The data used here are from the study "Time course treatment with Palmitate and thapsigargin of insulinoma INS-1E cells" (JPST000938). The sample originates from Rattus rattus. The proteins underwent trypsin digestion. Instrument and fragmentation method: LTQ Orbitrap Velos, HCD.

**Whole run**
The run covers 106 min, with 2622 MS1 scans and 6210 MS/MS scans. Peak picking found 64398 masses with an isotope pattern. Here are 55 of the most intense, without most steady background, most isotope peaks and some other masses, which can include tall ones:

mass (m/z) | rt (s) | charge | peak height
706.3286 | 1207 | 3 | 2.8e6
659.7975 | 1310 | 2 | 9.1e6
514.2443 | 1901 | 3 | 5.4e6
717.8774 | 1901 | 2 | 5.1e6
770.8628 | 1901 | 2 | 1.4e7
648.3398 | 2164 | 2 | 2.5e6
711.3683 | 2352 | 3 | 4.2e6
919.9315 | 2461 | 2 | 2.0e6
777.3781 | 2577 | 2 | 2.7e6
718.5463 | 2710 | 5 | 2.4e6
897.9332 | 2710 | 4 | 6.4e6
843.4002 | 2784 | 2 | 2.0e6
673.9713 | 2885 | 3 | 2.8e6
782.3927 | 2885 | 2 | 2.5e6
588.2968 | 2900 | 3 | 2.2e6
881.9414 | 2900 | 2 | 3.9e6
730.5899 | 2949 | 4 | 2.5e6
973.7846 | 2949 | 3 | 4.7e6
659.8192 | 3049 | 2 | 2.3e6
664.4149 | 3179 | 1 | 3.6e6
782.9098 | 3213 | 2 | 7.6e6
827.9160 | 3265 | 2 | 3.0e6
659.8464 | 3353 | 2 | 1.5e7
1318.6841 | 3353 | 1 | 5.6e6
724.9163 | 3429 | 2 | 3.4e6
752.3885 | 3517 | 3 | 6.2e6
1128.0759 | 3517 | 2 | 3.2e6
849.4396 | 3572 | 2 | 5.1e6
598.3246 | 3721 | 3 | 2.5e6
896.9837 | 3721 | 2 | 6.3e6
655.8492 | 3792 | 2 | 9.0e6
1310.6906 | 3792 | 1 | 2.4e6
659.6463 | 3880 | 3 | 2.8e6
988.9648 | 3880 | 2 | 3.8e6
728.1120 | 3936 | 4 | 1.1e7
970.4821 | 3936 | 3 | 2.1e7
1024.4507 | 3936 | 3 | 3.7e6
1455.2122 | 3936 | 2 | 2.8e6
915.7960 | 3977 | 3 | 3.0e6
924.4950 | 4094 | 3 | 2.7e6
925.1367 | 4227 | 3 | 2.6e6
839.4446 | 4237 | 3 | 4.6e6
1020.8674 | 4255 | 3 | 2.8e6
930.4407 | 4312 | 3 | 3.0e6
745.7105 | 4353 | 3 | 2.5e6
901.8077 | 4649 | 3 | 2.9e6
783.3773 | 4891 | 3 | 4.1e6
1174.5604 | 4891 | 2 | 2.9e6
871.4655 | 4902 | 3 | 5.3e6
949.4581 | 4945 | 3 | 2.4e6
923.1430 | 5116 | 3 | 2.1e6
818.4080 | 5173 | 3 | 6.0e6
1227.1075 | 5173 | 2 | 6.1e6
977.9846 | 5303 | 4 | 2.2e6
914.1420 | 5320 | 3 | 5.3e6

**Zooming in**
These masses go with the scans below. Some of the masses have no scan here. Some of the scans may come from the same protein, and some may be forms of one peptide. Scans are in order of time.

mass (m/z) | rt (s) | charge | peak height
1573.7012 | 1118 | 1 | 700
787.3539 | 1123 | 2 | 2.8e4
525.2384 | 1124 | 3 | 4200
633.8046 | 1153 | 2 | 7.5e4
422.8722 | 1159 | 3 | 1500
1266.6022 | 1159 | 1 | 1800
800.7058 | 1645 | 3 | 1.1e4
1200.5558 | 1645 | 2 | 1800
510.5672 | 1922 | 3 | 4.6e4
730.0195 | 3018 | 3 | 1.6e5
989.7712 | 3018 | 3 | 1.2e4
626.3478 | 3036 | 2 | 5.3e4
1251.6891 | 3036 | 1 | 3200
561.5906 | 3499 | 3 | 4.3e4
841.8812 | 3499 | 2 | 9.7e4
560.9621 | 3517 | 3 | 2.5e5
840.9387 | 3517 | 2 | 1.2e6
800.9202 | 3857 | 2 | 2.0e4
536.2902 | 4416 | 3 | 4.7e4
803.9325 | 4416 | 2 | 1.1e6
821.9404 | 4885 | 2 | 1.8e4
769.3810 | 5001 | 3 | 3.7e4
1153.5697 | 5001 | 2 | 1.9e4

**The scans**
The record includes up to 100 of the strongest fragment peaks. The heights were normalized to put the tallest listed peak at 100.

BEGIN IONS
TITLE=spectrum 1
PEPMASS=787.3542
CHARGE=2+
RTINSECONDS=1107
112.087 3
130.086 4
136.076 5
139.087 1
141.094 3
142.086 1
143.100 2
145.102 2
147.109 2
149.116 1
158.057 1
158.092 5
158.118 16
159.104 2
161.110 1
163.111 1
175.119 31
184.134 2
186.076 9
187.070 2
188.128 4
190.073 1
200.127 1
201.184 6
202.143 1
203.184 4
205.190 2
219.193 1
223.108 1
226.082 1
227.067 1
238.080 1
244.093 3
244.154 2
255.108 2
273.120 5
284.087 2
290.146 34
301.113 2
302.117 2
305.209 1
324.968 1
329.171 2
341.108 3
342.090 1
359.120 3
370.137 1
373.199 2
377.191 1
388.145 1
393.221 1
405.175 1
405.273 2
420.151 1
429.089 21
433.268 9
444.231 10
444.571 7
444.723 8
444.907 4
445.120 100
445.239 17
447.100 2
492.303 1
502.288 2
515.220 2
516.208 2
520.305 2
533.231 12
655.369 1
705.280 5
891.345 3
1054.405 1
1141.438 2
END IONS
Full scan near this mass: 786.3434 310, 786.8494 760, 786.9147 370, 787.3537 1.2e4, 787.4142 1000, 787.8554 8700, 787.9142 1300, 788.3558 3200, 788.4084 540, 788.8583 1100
Marked peaks: 175.119 -> y1 | 290.146 -> y2 | 405.175 -> y3 | 533.231 -> y4 | 705.280 -> y6 | 891.345 -> y8 | 1054.405 -> y9 | 1141.438 -> y10 | 433.268 -> b1 | 520.305 -> b2 | 158.092 -> y1-NH3 | 273.120 -> y2-NH3 | 388.145 -> y3-NH3 | 515.220 -> y4-H2O | 516.208 -> y4-NH3 | 502.288 -> b2-H2O | 405.273 -> a1 | 655.369 -> a3 | 226.082 -> int. GEG-H2O | 244.093 -> int. GEG | 301.113 -> int. GDQ | 359.120 -> int. DQD | 112.087 -> imm R-NH3 | 136.076 -> imm Y | 305.209 -> tag ion
Call: [iTRAQ8plex]-QSYGEGDQDDR (prob. 0.99)
Source protein: Actin-binding LIM protein 2 (Ablim2, Q6KC51, Rattus norvegicus)

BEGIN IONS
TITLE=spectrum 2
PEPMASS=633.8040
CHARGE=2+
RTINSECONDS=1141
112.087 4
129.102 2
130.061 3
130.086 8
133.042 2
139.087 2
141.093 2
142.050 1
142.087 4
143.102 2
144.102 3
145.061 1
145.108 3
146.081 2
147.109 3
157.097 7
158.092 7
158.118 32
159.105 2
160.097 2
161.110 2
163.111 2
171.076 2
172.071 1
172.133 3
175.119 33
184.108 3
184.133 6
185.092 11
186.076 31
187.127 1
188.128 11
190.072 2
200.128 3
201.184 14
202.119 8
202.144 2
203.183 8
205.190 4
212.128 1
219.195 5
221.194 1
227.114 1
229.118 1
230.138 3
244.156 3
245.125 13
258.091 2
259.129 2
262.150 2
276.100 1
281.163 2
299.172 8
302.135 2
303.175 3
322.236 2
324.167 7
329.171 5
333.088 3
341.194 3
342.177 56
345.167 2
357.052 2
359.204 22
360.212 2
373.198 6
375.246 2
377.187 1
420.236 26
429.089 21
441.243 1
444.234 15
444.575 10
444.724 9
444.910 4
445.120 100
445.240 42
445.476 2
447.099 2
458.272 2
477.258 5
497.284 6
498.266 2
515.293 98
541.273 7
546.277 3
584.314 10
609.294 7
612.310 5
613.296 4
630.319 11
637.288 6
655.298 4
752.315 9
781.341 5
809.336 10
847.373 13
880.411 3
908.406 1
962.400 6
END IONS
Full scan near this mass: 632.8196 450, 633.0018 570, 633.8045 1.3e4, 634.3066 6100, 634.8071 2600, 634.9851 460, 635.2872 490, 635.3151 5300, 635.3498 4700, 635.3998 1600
Marked peaks: 175.119 -> y1 | 262.150 -> y2 | 359.204 -> y3 | 458.272 -> y4 | 515.293 -> y5 | 630.319 -> y6 | 847.373 -> y8 | 420.236 -> b1 | 477.258 -> b2 | 637.288 -> b3 | 752.315 -> b4 | 809.336 -> b5 | 908.406 -> b6 | 158.092 -> y1-NH3 | 245.125 -> y2-NH3 | 341.194 -> y3-H2O | 342.177 -> y3-NH3 | 441.243 -> y4-NH3 | 497.284 -> y5-H2O | 498.266 -> y5-NH3 | 612.310 -> y6-H2O | 613.296 -> y6-NH3 | 609.294 -> a3 | 781.341 -> a5 | 880.411 -> a6 | 129.102 -> int. GV-CO | 157.097 -> int. GV | 185.092 -> int. PS | 333.088 -> int. GC[Carbamidomethyl]N[Deamidated] | 112.087 -> imm R-NH3 | 133.042 -> imm C(cam) | 360.212 -> y3+i
Call: [iTRAQ8plex]-DGC[Carbamidomethyl]N[Deamidated]GVPSR (prob. 0.99)
Source protein: Zinc finger and BTB domain-containing protein 7A (Zbtb7a, Q9QZ48, Rattus norvegicus)

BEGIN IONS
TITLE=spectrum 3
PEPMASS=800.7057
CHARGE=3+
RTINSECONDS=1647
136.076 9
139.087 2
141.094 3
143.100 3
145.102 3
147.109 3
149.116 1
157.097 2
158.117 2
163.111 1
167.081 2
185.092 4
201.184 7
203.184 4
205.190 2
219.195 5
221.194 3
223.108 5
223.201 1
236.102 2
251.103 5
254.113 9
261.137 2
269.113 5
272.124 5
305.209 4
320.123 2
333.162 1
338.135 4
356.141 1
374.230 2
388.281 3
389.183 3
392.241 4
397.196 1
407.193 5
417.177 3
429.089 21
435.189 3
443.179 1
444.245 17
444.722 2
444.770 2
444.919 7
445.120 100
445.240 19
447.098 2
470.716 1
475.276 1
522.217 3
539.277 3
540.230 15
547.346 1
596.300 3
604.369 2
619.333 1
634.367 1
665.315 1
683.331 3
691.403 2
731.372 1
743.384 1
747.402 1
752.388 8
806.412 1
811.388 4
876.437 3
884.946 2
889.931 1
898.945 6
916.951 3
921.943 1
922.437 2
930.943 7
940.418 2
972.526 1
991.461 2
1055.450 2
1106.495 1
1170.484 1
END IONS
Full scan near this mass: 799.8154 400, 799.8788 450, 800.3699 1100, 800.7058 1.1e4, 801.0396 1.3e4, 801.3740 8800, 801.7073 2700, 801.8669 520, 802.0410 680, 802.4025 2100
Marked peaks: 269.113 -> y2 | 356.141 -> y3 | 443.179 -> y4 | 540.230 -> y5 | 972.526 -> y6 | 392.241 -> b1 | 539.277 -> b2 | 596.300 -> b3 | 683.331 -> b4 | 811.388 -> b5 | 940.418 -> b6 | 1055.450 -> b7 | 1170.484 -> b8 | 930.943 -> b12²⁺ | 251.103 -> y2-H2O | 338.135 -> y3-H2O | 522.217 -> y5-H2O | 475.276 -> b2-CH4SO | 619.333 -> b4-CH4SO | 665.315 -> b4-H2O | 876.437 -> b6-CH4SO | 991.461 -> b7-CH4SO | 1106.495 -> b8-CH4SO | 921.943 -> b12-H2O²⁺ | 136.076 -> imm Y | 305.209 -> tag ion | 922.437 -> b12-H2O²⁺+i
Call: [iTRAQ8plex]-SM[Oxidation]GSQEDDSGNK[iTRAQ8plex]PSSYS (prob. 0.99)
Source protein: COP9 signalosome complex subunit 3 (Cops3, Q68FW9, Rattus norvegicus)

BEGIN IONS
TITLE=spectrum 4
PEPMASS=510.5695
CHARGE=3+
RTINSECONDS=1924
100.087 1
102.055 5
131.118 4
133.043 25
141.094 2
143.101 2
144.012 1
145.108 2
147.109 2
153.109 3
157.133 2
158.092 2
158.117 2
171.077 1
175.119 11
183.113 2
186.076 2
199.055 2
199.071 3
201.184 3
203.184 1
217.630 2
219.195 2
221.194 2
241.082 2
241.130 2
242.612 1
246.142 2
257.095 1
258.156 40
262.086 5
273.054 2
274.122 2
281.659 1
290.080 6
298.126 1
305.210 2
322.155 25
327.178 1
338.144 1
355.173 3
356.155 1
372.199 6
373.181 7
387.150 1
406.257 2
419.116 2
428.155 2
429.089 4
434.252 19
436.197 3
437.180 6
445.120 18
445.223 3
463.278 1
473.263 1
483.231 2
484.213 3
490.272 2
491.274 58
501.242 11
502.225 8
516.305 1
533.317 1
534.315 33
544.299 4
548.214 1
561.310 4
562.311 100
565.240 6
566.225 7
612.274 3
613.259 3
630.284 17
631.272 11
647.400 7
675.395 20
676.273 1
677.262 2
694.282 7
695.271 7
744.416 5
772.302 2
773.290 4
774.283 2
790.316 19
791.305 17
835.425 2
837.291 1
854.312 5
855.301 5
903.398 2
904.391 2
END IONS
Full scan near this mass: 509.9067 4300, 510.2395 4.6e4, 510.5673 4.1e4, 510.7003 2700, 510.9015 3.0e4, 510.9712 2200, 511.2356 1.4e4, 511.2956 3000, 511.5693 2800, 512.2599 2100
Marked peaks: 175.119 -> y1 | 322.155 -> y2 | 437.180 -> y3 | 566.225 -> y4 | 695.271 -> y5 | 855.301 -> y6 | 428.155 -> y6²⁺ | 434.252 -> b1 | 491.274 -> b2 | 562.311 -> b3 | 675.395 -> b4 | 835.425 -> b5 | 158.092 -> y1-NH3 | 258.156 -> y2-CH4SO | 373.181 -> y3-CH4SO | 502.225 -> y4-CH4SO | 548.214 -> y4-H2O | 631.272 -> y5-CH4SO | 677.262 -> y5-H2O | 791.305 -> y6-CH4SO | 837.291 -> y6-H2O | 904.391 -> y7-CH4SO | 473.263 -> b2-H2O | 544.299 -> b3-H2O | 406.257 -> a1 | 463.278 -> a2 | 534.315 -> a3 | 647.400 -> a4 | 262.086 -> int. C[Carbamidomethyl]E-CO | 274.122 -> int. LC[Carbamidomethyl] | 290.080 -> int. C[Carbamidomethyl]E | 419.116 -> int. C[Carbamidomethyl]EE | 102.055 -> imm E | 133.043 -> imm C(cam) | 305.210 -> tag ion
Call: [iTRAQ8plex]-EGALC[Carbamidomethyl]EEN[Deamidated]M[Oxidation]R (prob. 0.75) or [iTRAQ8plex]-EGALC[Carbamidomethyl]EENM[Oxidation]R as its M+1 isotope (prob. 0.10)
Deamidation and a 13C precursor both add about 1 Da.
Source protein: Elongation factor 2 (Eef2, P05197, Rattus norvegicus)

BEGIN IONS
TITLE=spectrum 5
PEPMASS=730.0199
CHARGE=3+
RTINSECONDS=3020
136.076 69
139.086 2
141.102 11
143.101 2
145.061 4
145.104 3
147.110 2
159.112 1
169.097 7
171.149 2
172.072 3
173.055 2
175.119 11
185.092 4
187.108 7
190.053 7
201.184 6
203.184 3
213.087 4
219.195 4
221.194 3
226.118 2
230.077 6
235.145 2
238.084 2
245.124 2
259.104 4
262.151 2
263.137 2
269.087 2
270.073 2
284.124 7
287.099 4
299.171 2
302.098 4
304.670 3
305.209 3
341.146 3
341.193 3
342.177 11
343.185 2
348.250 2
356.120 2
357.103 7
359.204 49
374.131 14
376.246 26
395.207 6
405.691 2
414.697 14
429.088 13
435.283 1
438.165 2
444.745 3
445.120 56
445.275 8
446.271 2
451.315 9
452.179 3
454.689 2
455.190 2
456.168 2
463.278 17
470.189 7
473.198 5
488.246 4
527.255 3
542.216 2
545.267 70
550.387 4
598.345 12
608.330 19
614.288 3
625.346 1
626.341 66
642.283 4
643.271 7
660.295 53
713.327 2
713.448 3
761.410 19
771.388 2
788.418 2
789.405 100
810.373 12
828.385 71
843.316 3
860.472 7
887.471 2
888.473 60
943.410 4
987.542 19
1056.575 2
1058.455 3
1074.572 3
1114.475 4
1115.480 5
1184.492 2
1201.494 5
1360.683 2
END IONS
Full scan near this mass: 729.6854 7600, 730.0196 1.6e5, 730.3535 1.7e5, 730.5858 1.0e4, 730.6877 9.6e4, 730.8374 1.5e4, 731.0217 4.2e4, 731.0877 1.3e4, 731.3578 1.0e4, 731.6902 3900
Marked peaks: 175.119 -> y1 | 262.151 -> y2 | 359.204 -> y3 | 488.246 -> y4 | 545.267 -> y5 | 660.295 -> y6 | 828.385 -> y8 | 414.697 -> y8²⁺ | 943.410 -> y9 | 1114.475 -> y11 | 1201.494 -> y12 | 376.246 -> b1 | 463.278 -> b2 | 626.341 -> b3 | 789.405 -> b4 | 888.473 -> b5 | 987.542 -> b6 | 1074.572 -> b7 | 1360.683 -> b10 | 245.124 -> y2-NH3 | 341.193 -> y3-H2O | 342.177 -> y3-NH3 | 527.255 -> y5-H2O | 642.283 -> y6-H2O | 643.271 -> y6-NH3 | 713.327 -> y7-H2O | 810.373 -> y8-H2O | 405.691 -> y8-H2O²⁺ | 1184.492 -> y12-NH3 | 445.275 -> b2-H2O | 608.330 -> b3-H2O | 771.388 -> b4-H2O | 1056.575 -> b7-H2O | 348.250 -> a1 | 435.283 -> a2 | 598.345 -> a3 | 761.410 -> a4 | 860.472 -> a5 | 141.102 -> int. PA-CO | 145.061 -> int. SG | 159.112 -> int. VS-CO | 169.097 -> int. PA | 172.072 -> int. GN | 173.055 -> int. N[Deamidated]G | 185.092 -> int. PS | 187.108 -> int. VS | 213.087 -> int. DP | 230.077 -> int. ND | 235.145 -> int. YV-CO | 259.104 -> int. SGN | 263.137 -> int. YV | 284.124 -> int. DPA | 287.099 -> int. GND | 302.098 -> int. N[Deamidated]GE | 341.146 -> int. PAN[Deamidated]G | 374.131 -> int. SGND | 470.189 -> int. PAN[Deamidated]GE | 136.076 -> imm Y | 305.209 -> tag ion | 343.185 -> y3-NH3+i | 446.271 -> b2-H2O+i
Call: [iTRAQ8plex]-ASYYVVSGNDPAN[Deamidated]GEPSR (prob. 0.99)
Source protein: Microtubule-associated protein 1A (Map1a, P34926, Rattus norvegicus)

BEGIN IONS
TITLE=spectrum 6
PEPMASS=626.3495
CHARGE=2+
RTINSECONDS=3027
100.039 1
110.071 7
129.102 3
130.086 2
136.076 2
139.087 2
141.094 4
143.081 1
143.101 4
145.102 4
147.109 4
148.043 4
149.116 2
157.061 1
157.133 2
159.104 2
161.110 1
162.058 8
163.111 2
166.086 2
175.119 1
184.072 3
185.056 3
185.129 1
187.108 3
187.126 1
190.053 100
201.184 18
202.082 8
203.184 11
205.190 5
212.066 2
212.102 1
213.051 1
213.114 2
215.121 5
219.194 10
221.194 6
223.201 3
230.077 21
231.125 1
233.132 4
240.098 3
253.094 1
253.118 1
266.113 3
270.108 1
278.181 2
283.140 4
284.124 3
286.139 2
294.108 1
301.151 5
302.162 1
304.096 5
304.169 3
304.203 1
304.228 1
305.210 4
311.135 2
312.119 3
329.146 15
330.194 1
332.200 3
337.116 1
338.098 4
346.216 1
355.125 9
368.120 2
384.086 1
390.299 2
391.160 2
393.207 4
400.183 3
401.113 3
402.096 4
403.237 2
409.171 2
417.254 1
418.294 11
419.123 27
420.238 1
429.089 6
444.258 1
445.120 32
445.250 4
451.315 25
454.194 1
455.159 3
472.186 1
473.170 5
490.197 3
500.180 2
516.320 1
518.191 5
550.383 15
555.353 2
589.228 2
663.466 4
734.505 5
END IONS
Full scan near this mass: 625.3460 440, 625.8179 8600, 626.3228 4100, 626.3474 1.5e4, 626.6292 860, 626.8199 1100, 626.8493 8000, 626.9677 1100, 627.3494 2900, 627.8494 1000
Marked peaks: 451.315 -> y1 | 550.383 -> y2 | 663.466 -> y3 | 734.505 -> y4 | 190.053 -> b1 | 304.096 -> b2 | 419.123 -> b3 | 518.191 -> b4 | 589.228 -> b5 | 240.098 -> b2-CH4SO | 355.125 -> b3-CH4SO | 401.113 -> b3-H2O | 402.096 -> b3-NH3 | 454.194 -> b4-CH4SO | 500.180 -> b4-H2O | 162.058 -> a1 | 490.197 -> a4 | 286.139 -> int. DVA | 329.146 -> int. NDV | 400.183 -> int. NDVA | 305.210 -> tag ion
Call: [Acetyl]-M[Oxidation]NDVAIVK[iTRAQ8plex] (prob. 0.99)
Source protein: RAC-alpha serine/threonine-protein kinase (Akt1, P47196, Rattus norvegicus)

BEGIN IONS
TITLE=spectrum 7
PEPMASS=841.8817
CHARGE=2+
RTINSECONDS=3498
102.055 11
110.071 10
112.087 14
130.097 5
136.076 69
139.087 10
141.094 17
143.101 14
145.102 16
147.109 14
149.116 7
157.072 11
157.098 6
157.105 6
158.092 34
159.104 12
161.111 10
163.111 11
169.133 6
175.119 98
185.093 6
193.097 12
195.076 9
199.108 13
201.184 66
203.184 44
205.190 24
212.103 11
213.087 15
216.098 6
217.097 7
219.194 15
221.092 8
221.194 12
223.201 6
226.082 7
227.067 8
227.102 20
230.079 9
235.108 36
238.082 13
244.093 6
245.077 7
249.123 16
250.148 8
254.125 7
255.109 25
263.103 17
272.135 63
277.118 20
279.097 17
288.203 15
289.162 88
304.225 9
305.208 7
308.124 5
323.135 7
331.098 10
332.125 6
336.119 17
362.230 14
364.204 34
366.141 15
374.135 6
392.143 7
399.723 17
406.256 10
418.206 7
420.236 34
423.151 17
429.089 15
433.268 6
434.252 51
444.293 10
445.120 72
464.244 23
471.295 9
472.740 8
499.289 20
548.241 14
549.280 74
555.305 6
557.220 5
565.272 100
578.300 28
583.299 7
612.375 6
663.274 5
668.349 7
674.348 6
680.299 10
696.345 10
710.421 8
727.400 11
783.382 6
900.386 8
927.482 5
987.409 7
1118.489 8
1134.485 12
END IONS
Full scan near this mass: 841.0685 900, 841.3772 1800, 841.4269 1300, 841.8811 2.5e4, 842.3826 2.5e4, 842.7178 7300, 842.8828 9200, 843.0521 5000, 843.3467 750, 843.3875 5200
Marked peaks: 175.119 -> y1 | 289.162 -> y2 | 418.206 -> y3 | 565.272 -> y4 | 680.299 -> y5 | 900.386 -> y7 | 987.409 -> y8 | 1134.485 -> y9 | 434.252 -> b1 | 549.280 -> b2 | 696.345 -> b3 | 783.382 -> b4 | 1118.489 -> b7 | 157.105 -> y1-H2O | 158.092 -> y1-NH3 | 272.135 -> y2-NH3 | 548.241 -> y4-NH3 | 663.274 -> y5-NH3 | 406.256 -> a1 | 668.349 -> a3 | 308.124 -> int. SGY | 336.119 -> int. GYD | 374.135 -> int. DFE-H2O | 392.143 -> int. DFE | 423.151 -> int. SGYD | 102.055 -> imm E | 112.087 -> imm R-NH3 | 136.076 -> imm Y | 305.208 -> tag ion
Call: [iTRAQ8plex]-EDFSGYDFENR (prob. 0.99)
Source protein: Tetratricopeptide repeat protein 39C (Ttc39c, Q0VGK2, Rattus norvegicus)

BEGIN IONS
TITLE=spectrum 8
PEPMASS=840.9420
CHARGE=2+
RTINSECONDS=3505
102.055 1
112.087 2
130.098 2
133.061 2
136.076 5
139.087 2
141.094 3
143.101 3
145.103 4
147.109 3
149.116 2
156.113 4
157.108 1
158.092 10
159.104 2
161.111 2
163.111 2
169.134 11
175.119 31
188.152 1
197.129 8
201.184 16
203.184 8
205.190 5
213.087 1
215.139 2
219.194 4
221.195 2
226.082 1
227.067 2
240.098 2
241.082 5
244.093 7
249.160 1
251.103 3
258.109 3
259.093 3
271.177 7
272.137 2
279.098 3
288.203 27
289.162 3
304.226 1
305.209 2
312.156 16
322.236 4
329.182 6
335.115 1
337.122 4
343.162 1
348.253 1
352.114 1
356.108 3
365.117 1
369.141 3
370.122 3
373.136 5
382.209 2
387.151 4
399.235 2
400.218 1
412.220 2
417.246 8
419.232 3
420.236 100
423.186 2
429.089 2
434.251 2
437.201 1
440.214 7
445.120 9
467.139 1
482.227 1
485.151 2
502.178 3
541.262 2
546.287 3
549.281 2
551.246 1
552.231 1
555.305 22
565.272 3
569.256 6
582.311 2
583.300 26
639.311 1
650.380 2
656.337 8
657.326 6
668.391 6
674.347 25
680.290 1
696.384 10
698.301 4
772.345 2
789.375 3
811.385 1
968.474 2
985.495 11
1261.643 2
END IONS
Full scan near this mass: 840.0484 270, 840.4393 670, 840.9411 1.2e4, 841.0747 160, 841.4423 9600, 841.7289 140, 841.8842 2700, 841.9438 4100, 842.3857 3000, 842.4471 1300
Marked peaks: 175.119 -> y1 | 288.203 -> y2 | 417.246 -> y3 | 546.287 -> y4 | 674.347 -> y5 | 789.375 -> y6 | 985.495 -> y8 | 1261.643 -> y10 | 420.236 -> b1 | 583.300 -> b2 | 696.384 -> b3 | 157.108 -> y1-H2O | 158.092 -> y1-NH3 | 271.177 -> y2-NH3 | 399.235 -> y3-H2O | 400.218 -> y3-NH3 | 656.337 -> y5-H2O | 657.326 -> y5-NH3 | 772.345 -> y6-NH3 | 968.474 -> y8-NH3 | 555.305 -> a2 | 668.391 -> a3 | 169.134 -> int. PV-CO | 197.129 -> int. PV | 240.098 -> int. QE-H2O | 241.082 -> int. EE-H2O | 244.093 -> int. DQ | 258.109 -> int. QE | 259.093 -> int. EE | 312.156 -> int. PVD | 343.162 -> int. VDQ | 369.141 -> int. QEE-H2O | 373.136 -> int. DQE | 387.151 -> int. QEE | 440.214 -> int. PVDQ | 502.178 -> int. DQEE | 569.256 -> int. PVDQE | 698.301 -> int. PVDQEE | 102.055 -> imm E | 112.087 -> imm R-NH3 | 136.076 -> imm Y | 305.209 -> tag ion
Call: [iTRAQ8plex]-DYIPVDQEELR (prob. 0.99)
Source protein: Cytoplasmic dynein 1 heavy chain 1 (Dync1h1, P38650, Rattus norvegicus)

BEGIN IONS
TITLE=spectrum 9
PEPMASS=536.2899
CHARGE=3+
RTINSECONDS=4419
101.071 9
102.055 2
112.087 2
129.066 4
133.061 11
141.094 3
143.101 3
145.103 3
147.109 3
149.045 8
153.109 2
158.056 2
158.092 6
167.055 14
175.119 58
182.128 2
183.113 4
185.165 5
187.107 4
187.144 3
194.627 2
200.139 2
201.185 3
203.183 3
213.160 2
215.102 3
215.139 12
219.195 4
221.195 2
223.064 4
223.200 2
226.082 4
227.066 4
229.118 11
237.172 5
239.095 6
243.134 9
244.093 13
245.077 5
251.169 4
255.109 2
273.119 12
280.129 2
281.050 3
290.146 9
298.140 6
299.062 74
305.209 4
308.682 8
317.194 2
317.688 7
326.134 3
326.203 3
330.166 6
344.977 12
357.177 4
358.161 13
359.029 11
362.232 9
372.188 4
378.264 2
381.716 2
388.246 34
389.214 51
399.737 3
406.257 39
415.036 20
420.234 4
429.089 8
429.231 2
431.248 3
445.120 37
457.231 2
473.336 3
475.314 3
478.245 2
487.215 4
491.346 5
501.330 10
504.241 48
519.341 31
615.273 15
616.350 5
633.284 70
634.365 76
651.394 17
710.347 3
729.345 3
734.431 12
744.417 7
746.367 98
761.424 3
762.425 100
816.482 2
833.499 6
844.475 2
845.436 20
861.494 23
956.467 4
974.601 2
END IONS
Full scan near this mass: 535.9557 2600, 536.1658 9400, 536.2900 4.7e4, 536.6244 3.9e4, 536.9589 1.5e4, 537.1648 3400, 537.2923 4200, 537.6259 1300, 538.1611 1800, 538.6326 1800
Marked peaks: 175.119 -> y1 | 290.146 -> y2 | 389.214 -> y3 | 504.241 -> y4 | 633.284 -> y5 | 746.367 -> y6 | 845.436 -> y7 | 406.257 -> b1 | 519.341 -> b2 | 634.365 -> b3 | 762.425 -> b4 | 861.494 -> b5 | 158.092 -> y1-NH3 | 273.119 -> y2-NH3 | 372.188 -> y3-NH3 | 487.215 -> y4-NH3 | 615.273 -> y5-H2O | 729.345 -> y6-NH3 | 956.467 -> y8-NH3 | 478.245 -> y8-H2O²⁺ | 501.330 -> b2-H2O | 744.417 -> b4-H2O | 844.475 -> b5-NH3 | 378.264 -> a1 | 491.346 -> a2 | 734.431 -> a4 | 833.499 -> a5 | 185.165 -> int. VL-CO | 187.107 -> int. DV-CO | 213.160 -> int. VL | 215.102 -> int. DV | 215.139 -> int. LE-CO | 227.066 -> int. ED-H2O | 229.118 -> int. LD | 243.134 -> int. LE | 244.093 -> int. DQ | 245.077 -> int. ED | 357.177 -> int. LDQ | 358.161 -> int. LED | 457.231 -> int. VLED | 101.071 -> imm Q | 102.055 -> imm E | 112.087 -> imm R-NH3 | 305.209 -> tag ion
Call: [iTRAQ8plex]-TLDQVLEDVDR (prob. 0.99)
Source protein: Metaxin 2 (Mtx2, A0A8I5ZX94, Rattus norvegicus)

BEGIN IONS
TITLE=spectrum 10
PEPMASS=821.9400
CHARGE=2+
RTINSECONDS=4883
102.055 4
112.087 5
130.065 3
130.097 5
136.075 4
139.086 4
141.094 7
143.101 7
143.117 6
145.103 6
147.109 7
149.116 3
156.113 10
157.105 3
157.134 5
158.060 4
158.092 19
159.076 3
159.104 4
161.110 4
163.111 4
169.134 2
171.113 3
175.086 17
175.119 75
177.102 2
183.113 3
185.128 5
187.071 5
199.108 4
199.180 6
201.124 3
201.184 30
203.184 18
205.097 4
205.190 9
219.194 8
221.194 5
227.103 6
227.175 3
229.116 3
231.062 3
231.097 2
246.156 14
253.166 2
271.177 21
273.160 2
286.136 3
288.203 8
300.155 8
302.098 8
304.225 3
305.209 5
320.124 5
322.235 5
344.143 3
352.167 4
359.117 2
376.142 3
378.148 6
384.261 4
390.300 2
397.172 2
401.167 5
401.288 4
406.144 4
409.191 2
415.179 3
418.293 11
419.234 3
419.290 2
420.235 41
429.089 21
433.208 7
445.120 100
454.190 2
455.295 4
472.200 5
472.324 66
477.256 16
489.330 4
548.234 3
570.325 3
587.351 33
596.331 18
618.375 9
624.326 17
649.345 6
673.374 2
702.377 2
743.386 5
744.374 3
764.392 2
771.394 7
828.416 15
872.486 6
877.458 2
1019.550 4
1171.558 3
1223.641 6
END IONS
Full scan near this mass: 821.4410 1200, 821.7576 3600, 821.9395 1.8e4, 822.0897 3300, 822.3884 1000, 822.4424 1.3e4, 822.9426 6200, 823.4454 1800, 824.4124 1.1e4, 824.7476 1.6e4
Marked peaks: 175.119 -> y1 | 288.203 -> y2 | 401.288 -> y3 | 472.324 -> y4 | 587.351 -> y5 | 702.377 -> y6 | 872.486 -> y8 | 1019.550 -> y9 | 1223.641 -> y11 | 420.235 -> b1 | 477.256 -> b2 | 624.326 -> b3 | 771.394 -> b4 | 828.416 -> b5 | 1171.558 -> b8 | 157.105 -> y1-H2O | 158.092 -> y1-NH3 | 271.177 -> y2-NH3 | 384.261 -> y3-NH3 | 455.295 -> y4-NH3 | 570.325 -> y5-NH3 | 596.331 -> a3 | 143.117 -> int. GL-CO | 157.134 -> int. AL-CO | 159.076 -> int. DA-CO | 171.113 -> int. GL | 177.102 -> int. GF-CO | 185.128 -> int. AL | 187.071 -> int. DA | 199.180 -> int. LL-CO | 201.124 -> int. LD-CO | 205.097 -> int. GF | 227.175 -> int. LL | 229.116 -> int. LD | 231.062 -> int. DD | 286.136 -> int. GLD | 300.155 -> int. DAL | 302.098 -> int. DDA | 344.143 -> int. LDD | 352.167 -> int. GFF | 401.167 -> int. GLDD | 409.191 -> int. GFFG | 415.179 -> int. LDDA | 433.208 -> int. FGLD | 112.087 -> imm R-NH3 | 305.209 -> tag ion
Call: [iTRAQ8plex]-DGFFGLDDALLR (prob. 0.99)
Source protein: Pseudouridylate synthase TRUB2, mitochondrial (Trub2, Q5XFW2, Rattus norvegicus)

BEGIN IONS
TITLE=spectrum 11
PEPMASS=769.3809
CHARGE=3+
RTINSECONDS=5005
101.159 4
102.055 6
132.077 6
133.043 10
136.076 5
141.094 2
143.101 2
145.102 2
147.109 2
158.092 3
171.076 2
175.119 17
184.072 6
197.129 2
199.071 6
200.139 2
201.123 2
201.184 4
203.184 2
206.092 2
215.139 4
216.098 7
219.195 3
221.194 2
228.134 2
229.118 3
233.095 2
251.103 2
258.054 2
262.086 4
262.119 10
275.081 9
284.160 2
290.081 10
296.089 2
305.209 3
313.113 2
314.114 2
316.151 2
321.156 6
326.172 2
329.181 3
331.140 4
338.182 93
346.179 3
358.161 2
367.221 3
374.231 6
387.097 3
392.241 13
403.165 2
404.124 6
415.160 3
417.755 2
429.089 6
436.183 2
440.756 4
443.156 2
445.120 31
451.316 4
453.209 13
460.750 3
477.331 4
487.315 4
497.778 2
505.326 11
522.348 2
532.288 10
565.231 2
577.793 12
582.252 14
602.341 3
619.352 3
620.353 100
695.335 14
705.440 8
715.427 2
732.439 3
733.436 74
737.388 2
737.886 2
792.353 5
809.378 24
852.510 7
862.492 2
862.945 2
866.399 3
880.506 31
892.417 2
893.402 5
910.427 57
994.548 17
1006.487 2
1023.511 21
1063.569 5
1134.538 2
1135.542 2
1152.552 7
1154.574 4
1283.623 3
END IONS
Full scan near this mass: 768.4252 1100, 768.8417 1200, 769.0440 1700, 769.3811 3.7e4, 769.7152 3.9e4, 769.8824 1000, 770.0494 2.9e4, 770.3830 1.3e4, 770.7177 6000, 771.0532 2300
Marked peaks: 175.119 -> y1 | 338.182 -> y2 | 453.209 -> y3 | 582.252 -> y4 | 695.335 -> y5 | 809.378 -> y6 | 910.427 -> y7 | 1023.511 -> y8 | 1152.552 -> y9 | 392.241 -> b1 | 505.326 -> b2 | 620.353 -> b3 | 733.436 -> b4 | 880.506 -> b5 | 994.548 -> b6 | 1154.574 -> b7 | 1283.623 -> b8 | 158.092 -> y1-NH3 | 321.156 -> y2-NH3 | 436.183 -> y3-NH3 | 565.231 -> y4-NH3 | 792.353 -> y6-NH3 | 892.417 -> y7-H2O | 893.402 -> y7-NH3 | 1006.487 -> y8-NH3 | 1134.538 -> y9-H2O | 487.315 -> b2-H2O | 602.341 -> b3-H2O | 715.427 -> b4-H2O | 862.492 -> b5-H2O | 477.331 -> a2 | 705.440 -> a4 | 852.510 -> a5 | 197.129 -> int. IT-H2O | 200.139 -> int. NL-CO | 201.123 -> int. LD-CO | 215.139 -> int. IT | 216.098 -> int. TN | 228.134 -> int. NL | 229.118 -> int. LD | 262.086 -> int. C[Carbamidomethyl]E-CO | 262.119 -> int. FN | 275.081 -> int. NC[Carbamidomethyl] | 290.081 -> int. C[Carbamidomethyl]E | 329.181 -> int. ITN | 358.161 -> int. LED | 403.165 -> int. C[Carbamidomethyl]EI | 404.124 -> int. NC[Carbamidomethyl]E | 102.055 -> imm E | 133.043 -> imm C(cam) | 136.076 -> imm Y | 305.209 -> tag ion | 1135.542 -> y9-H2O+i
Call: [iTRAQ8plex]-SLDLFNC[Carbamidomethyl]EITNLEDYR (prob. 0.99)
Source protein: Acidic leucine-rich nuclear phosphoprotein 32 family member E (Anp32e, Q5XIE0, Rattus norvegicus)

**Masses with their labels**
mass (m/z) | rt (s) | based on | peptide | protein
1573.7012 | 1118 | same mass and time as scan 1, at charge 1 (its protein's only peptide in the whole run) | [iTRAQ8plex]-QSYGEGDQDDR | Ablim2 (rests on one peptide)
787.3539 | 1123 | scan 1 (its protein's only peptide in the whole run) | [iTRAQ8plex]-QSYGEGDQDDR | Ablim2 (rests on one peptide)
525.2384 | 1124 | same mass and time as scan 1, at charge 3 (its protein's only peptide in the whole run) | [iTRAQ8plex]-QSYGEGDQDDR | Ablim2 (rests on one peptide)
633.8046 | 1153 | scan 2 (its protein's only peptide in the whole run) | [iTRAQ8plex]-DGC[Carbamidomethyl]N[Deamidated]GVPSR | Zbtb7a (rests on one peptide)
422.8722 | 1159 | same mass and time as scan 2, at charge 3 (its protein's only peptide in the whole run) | [iTRAQ8plex]-DGC[Carbamidomethyl]N[Deamidated]GVPSR | Zbtb7a (rests on one peptide)
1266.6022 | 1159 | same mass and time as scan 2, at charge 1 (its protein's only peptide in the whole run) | [iTRAQ8plex]-DGC[Carbamidomethyl]N[Deamidated]GVPSR | Zbtb7a (rests on one peptide)
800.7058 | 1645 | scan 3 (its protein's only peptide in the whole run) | [iTRAQ8plex]-SM[Oxidation]GSQEDDSGNK[iTRAQ8plex]PSSYS | Cops3 (rests on one peptide)
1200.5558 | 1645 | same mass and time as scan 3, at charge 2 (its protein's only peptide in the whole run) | [iTRAQ8plex]-SM[Oxidation]GSQEDDSGNK[iTRAQ8plex]PSSYS | Cops3 (rests on one peptide)
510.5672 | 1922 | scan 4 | [iTRAQ8plex]-EGALC[Carbamidomethyl]EEN[Deamidated]M[Oxidation]R (uncertain) | Eef2
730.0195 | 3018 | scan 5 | [iTRAQ8plex]-ASYYVVSGNDPAN[Deamidated]GEPSR | Map1a
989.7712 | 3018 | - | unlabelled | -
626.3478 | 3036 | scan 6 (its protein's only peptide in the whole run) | [Acetyl]-M[Oxidation]NDVAIVK[iTRAQ8plex] | Akt1 (rests on one peptide)
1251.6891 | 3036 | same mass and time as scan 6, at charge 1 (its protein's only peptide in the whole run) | [Acetyl]-M[Oxidation]NDVAIVK[iTRAQ8plex] | Akt1 (rests on one peptide)
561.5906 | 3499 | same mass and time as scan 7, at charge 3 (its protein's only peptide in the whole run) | [iTRAQ8plex]-EDFSGYDFENR | Ttc39c (rests on one peptide)
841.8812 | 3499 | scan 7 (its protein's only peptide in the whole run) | [iTRAQ8plex]-EDFSGYDFENR | Ttc39c (rests on one peptide)
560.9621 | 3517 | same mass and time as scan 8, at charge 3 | [iTRAQ8plex]-DYIPVDQEELR | Dync1h1
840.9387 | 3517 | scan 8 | [iTRAQ8plex]-DYIPVDQEELR | Dync1h1
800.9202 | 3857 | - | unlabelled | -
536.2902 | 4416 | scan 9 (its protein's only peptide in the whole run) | [iTRAQ8plex]-TLDQVLEDVDR | Mtx2 (rests on one peptide)
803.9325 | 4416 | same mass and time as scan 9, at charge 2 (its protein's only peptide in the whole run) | [iTRAQ8plex]-TLDQVLEDVDR | Mtx2 (rests on one peptide)
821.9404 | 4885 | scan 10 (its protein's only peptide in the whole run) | [iTRAQ8plex]-DGFFGLDDALLR | Trub2 (rests on one peptide)
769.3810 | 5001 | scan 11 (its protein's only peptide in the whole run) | [iTRAQ8plex]-SLDLFNC[Carbamidomethyl]EITNLEDYR | Anp32e (rests on one peptide)
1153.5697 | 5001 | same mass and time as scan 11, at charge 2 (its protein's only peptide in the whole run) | [iTRAQ8plex]-SLDLFNC[Carbamidomethyl]EITNLEDYR | Anp32e (rests on one peptide)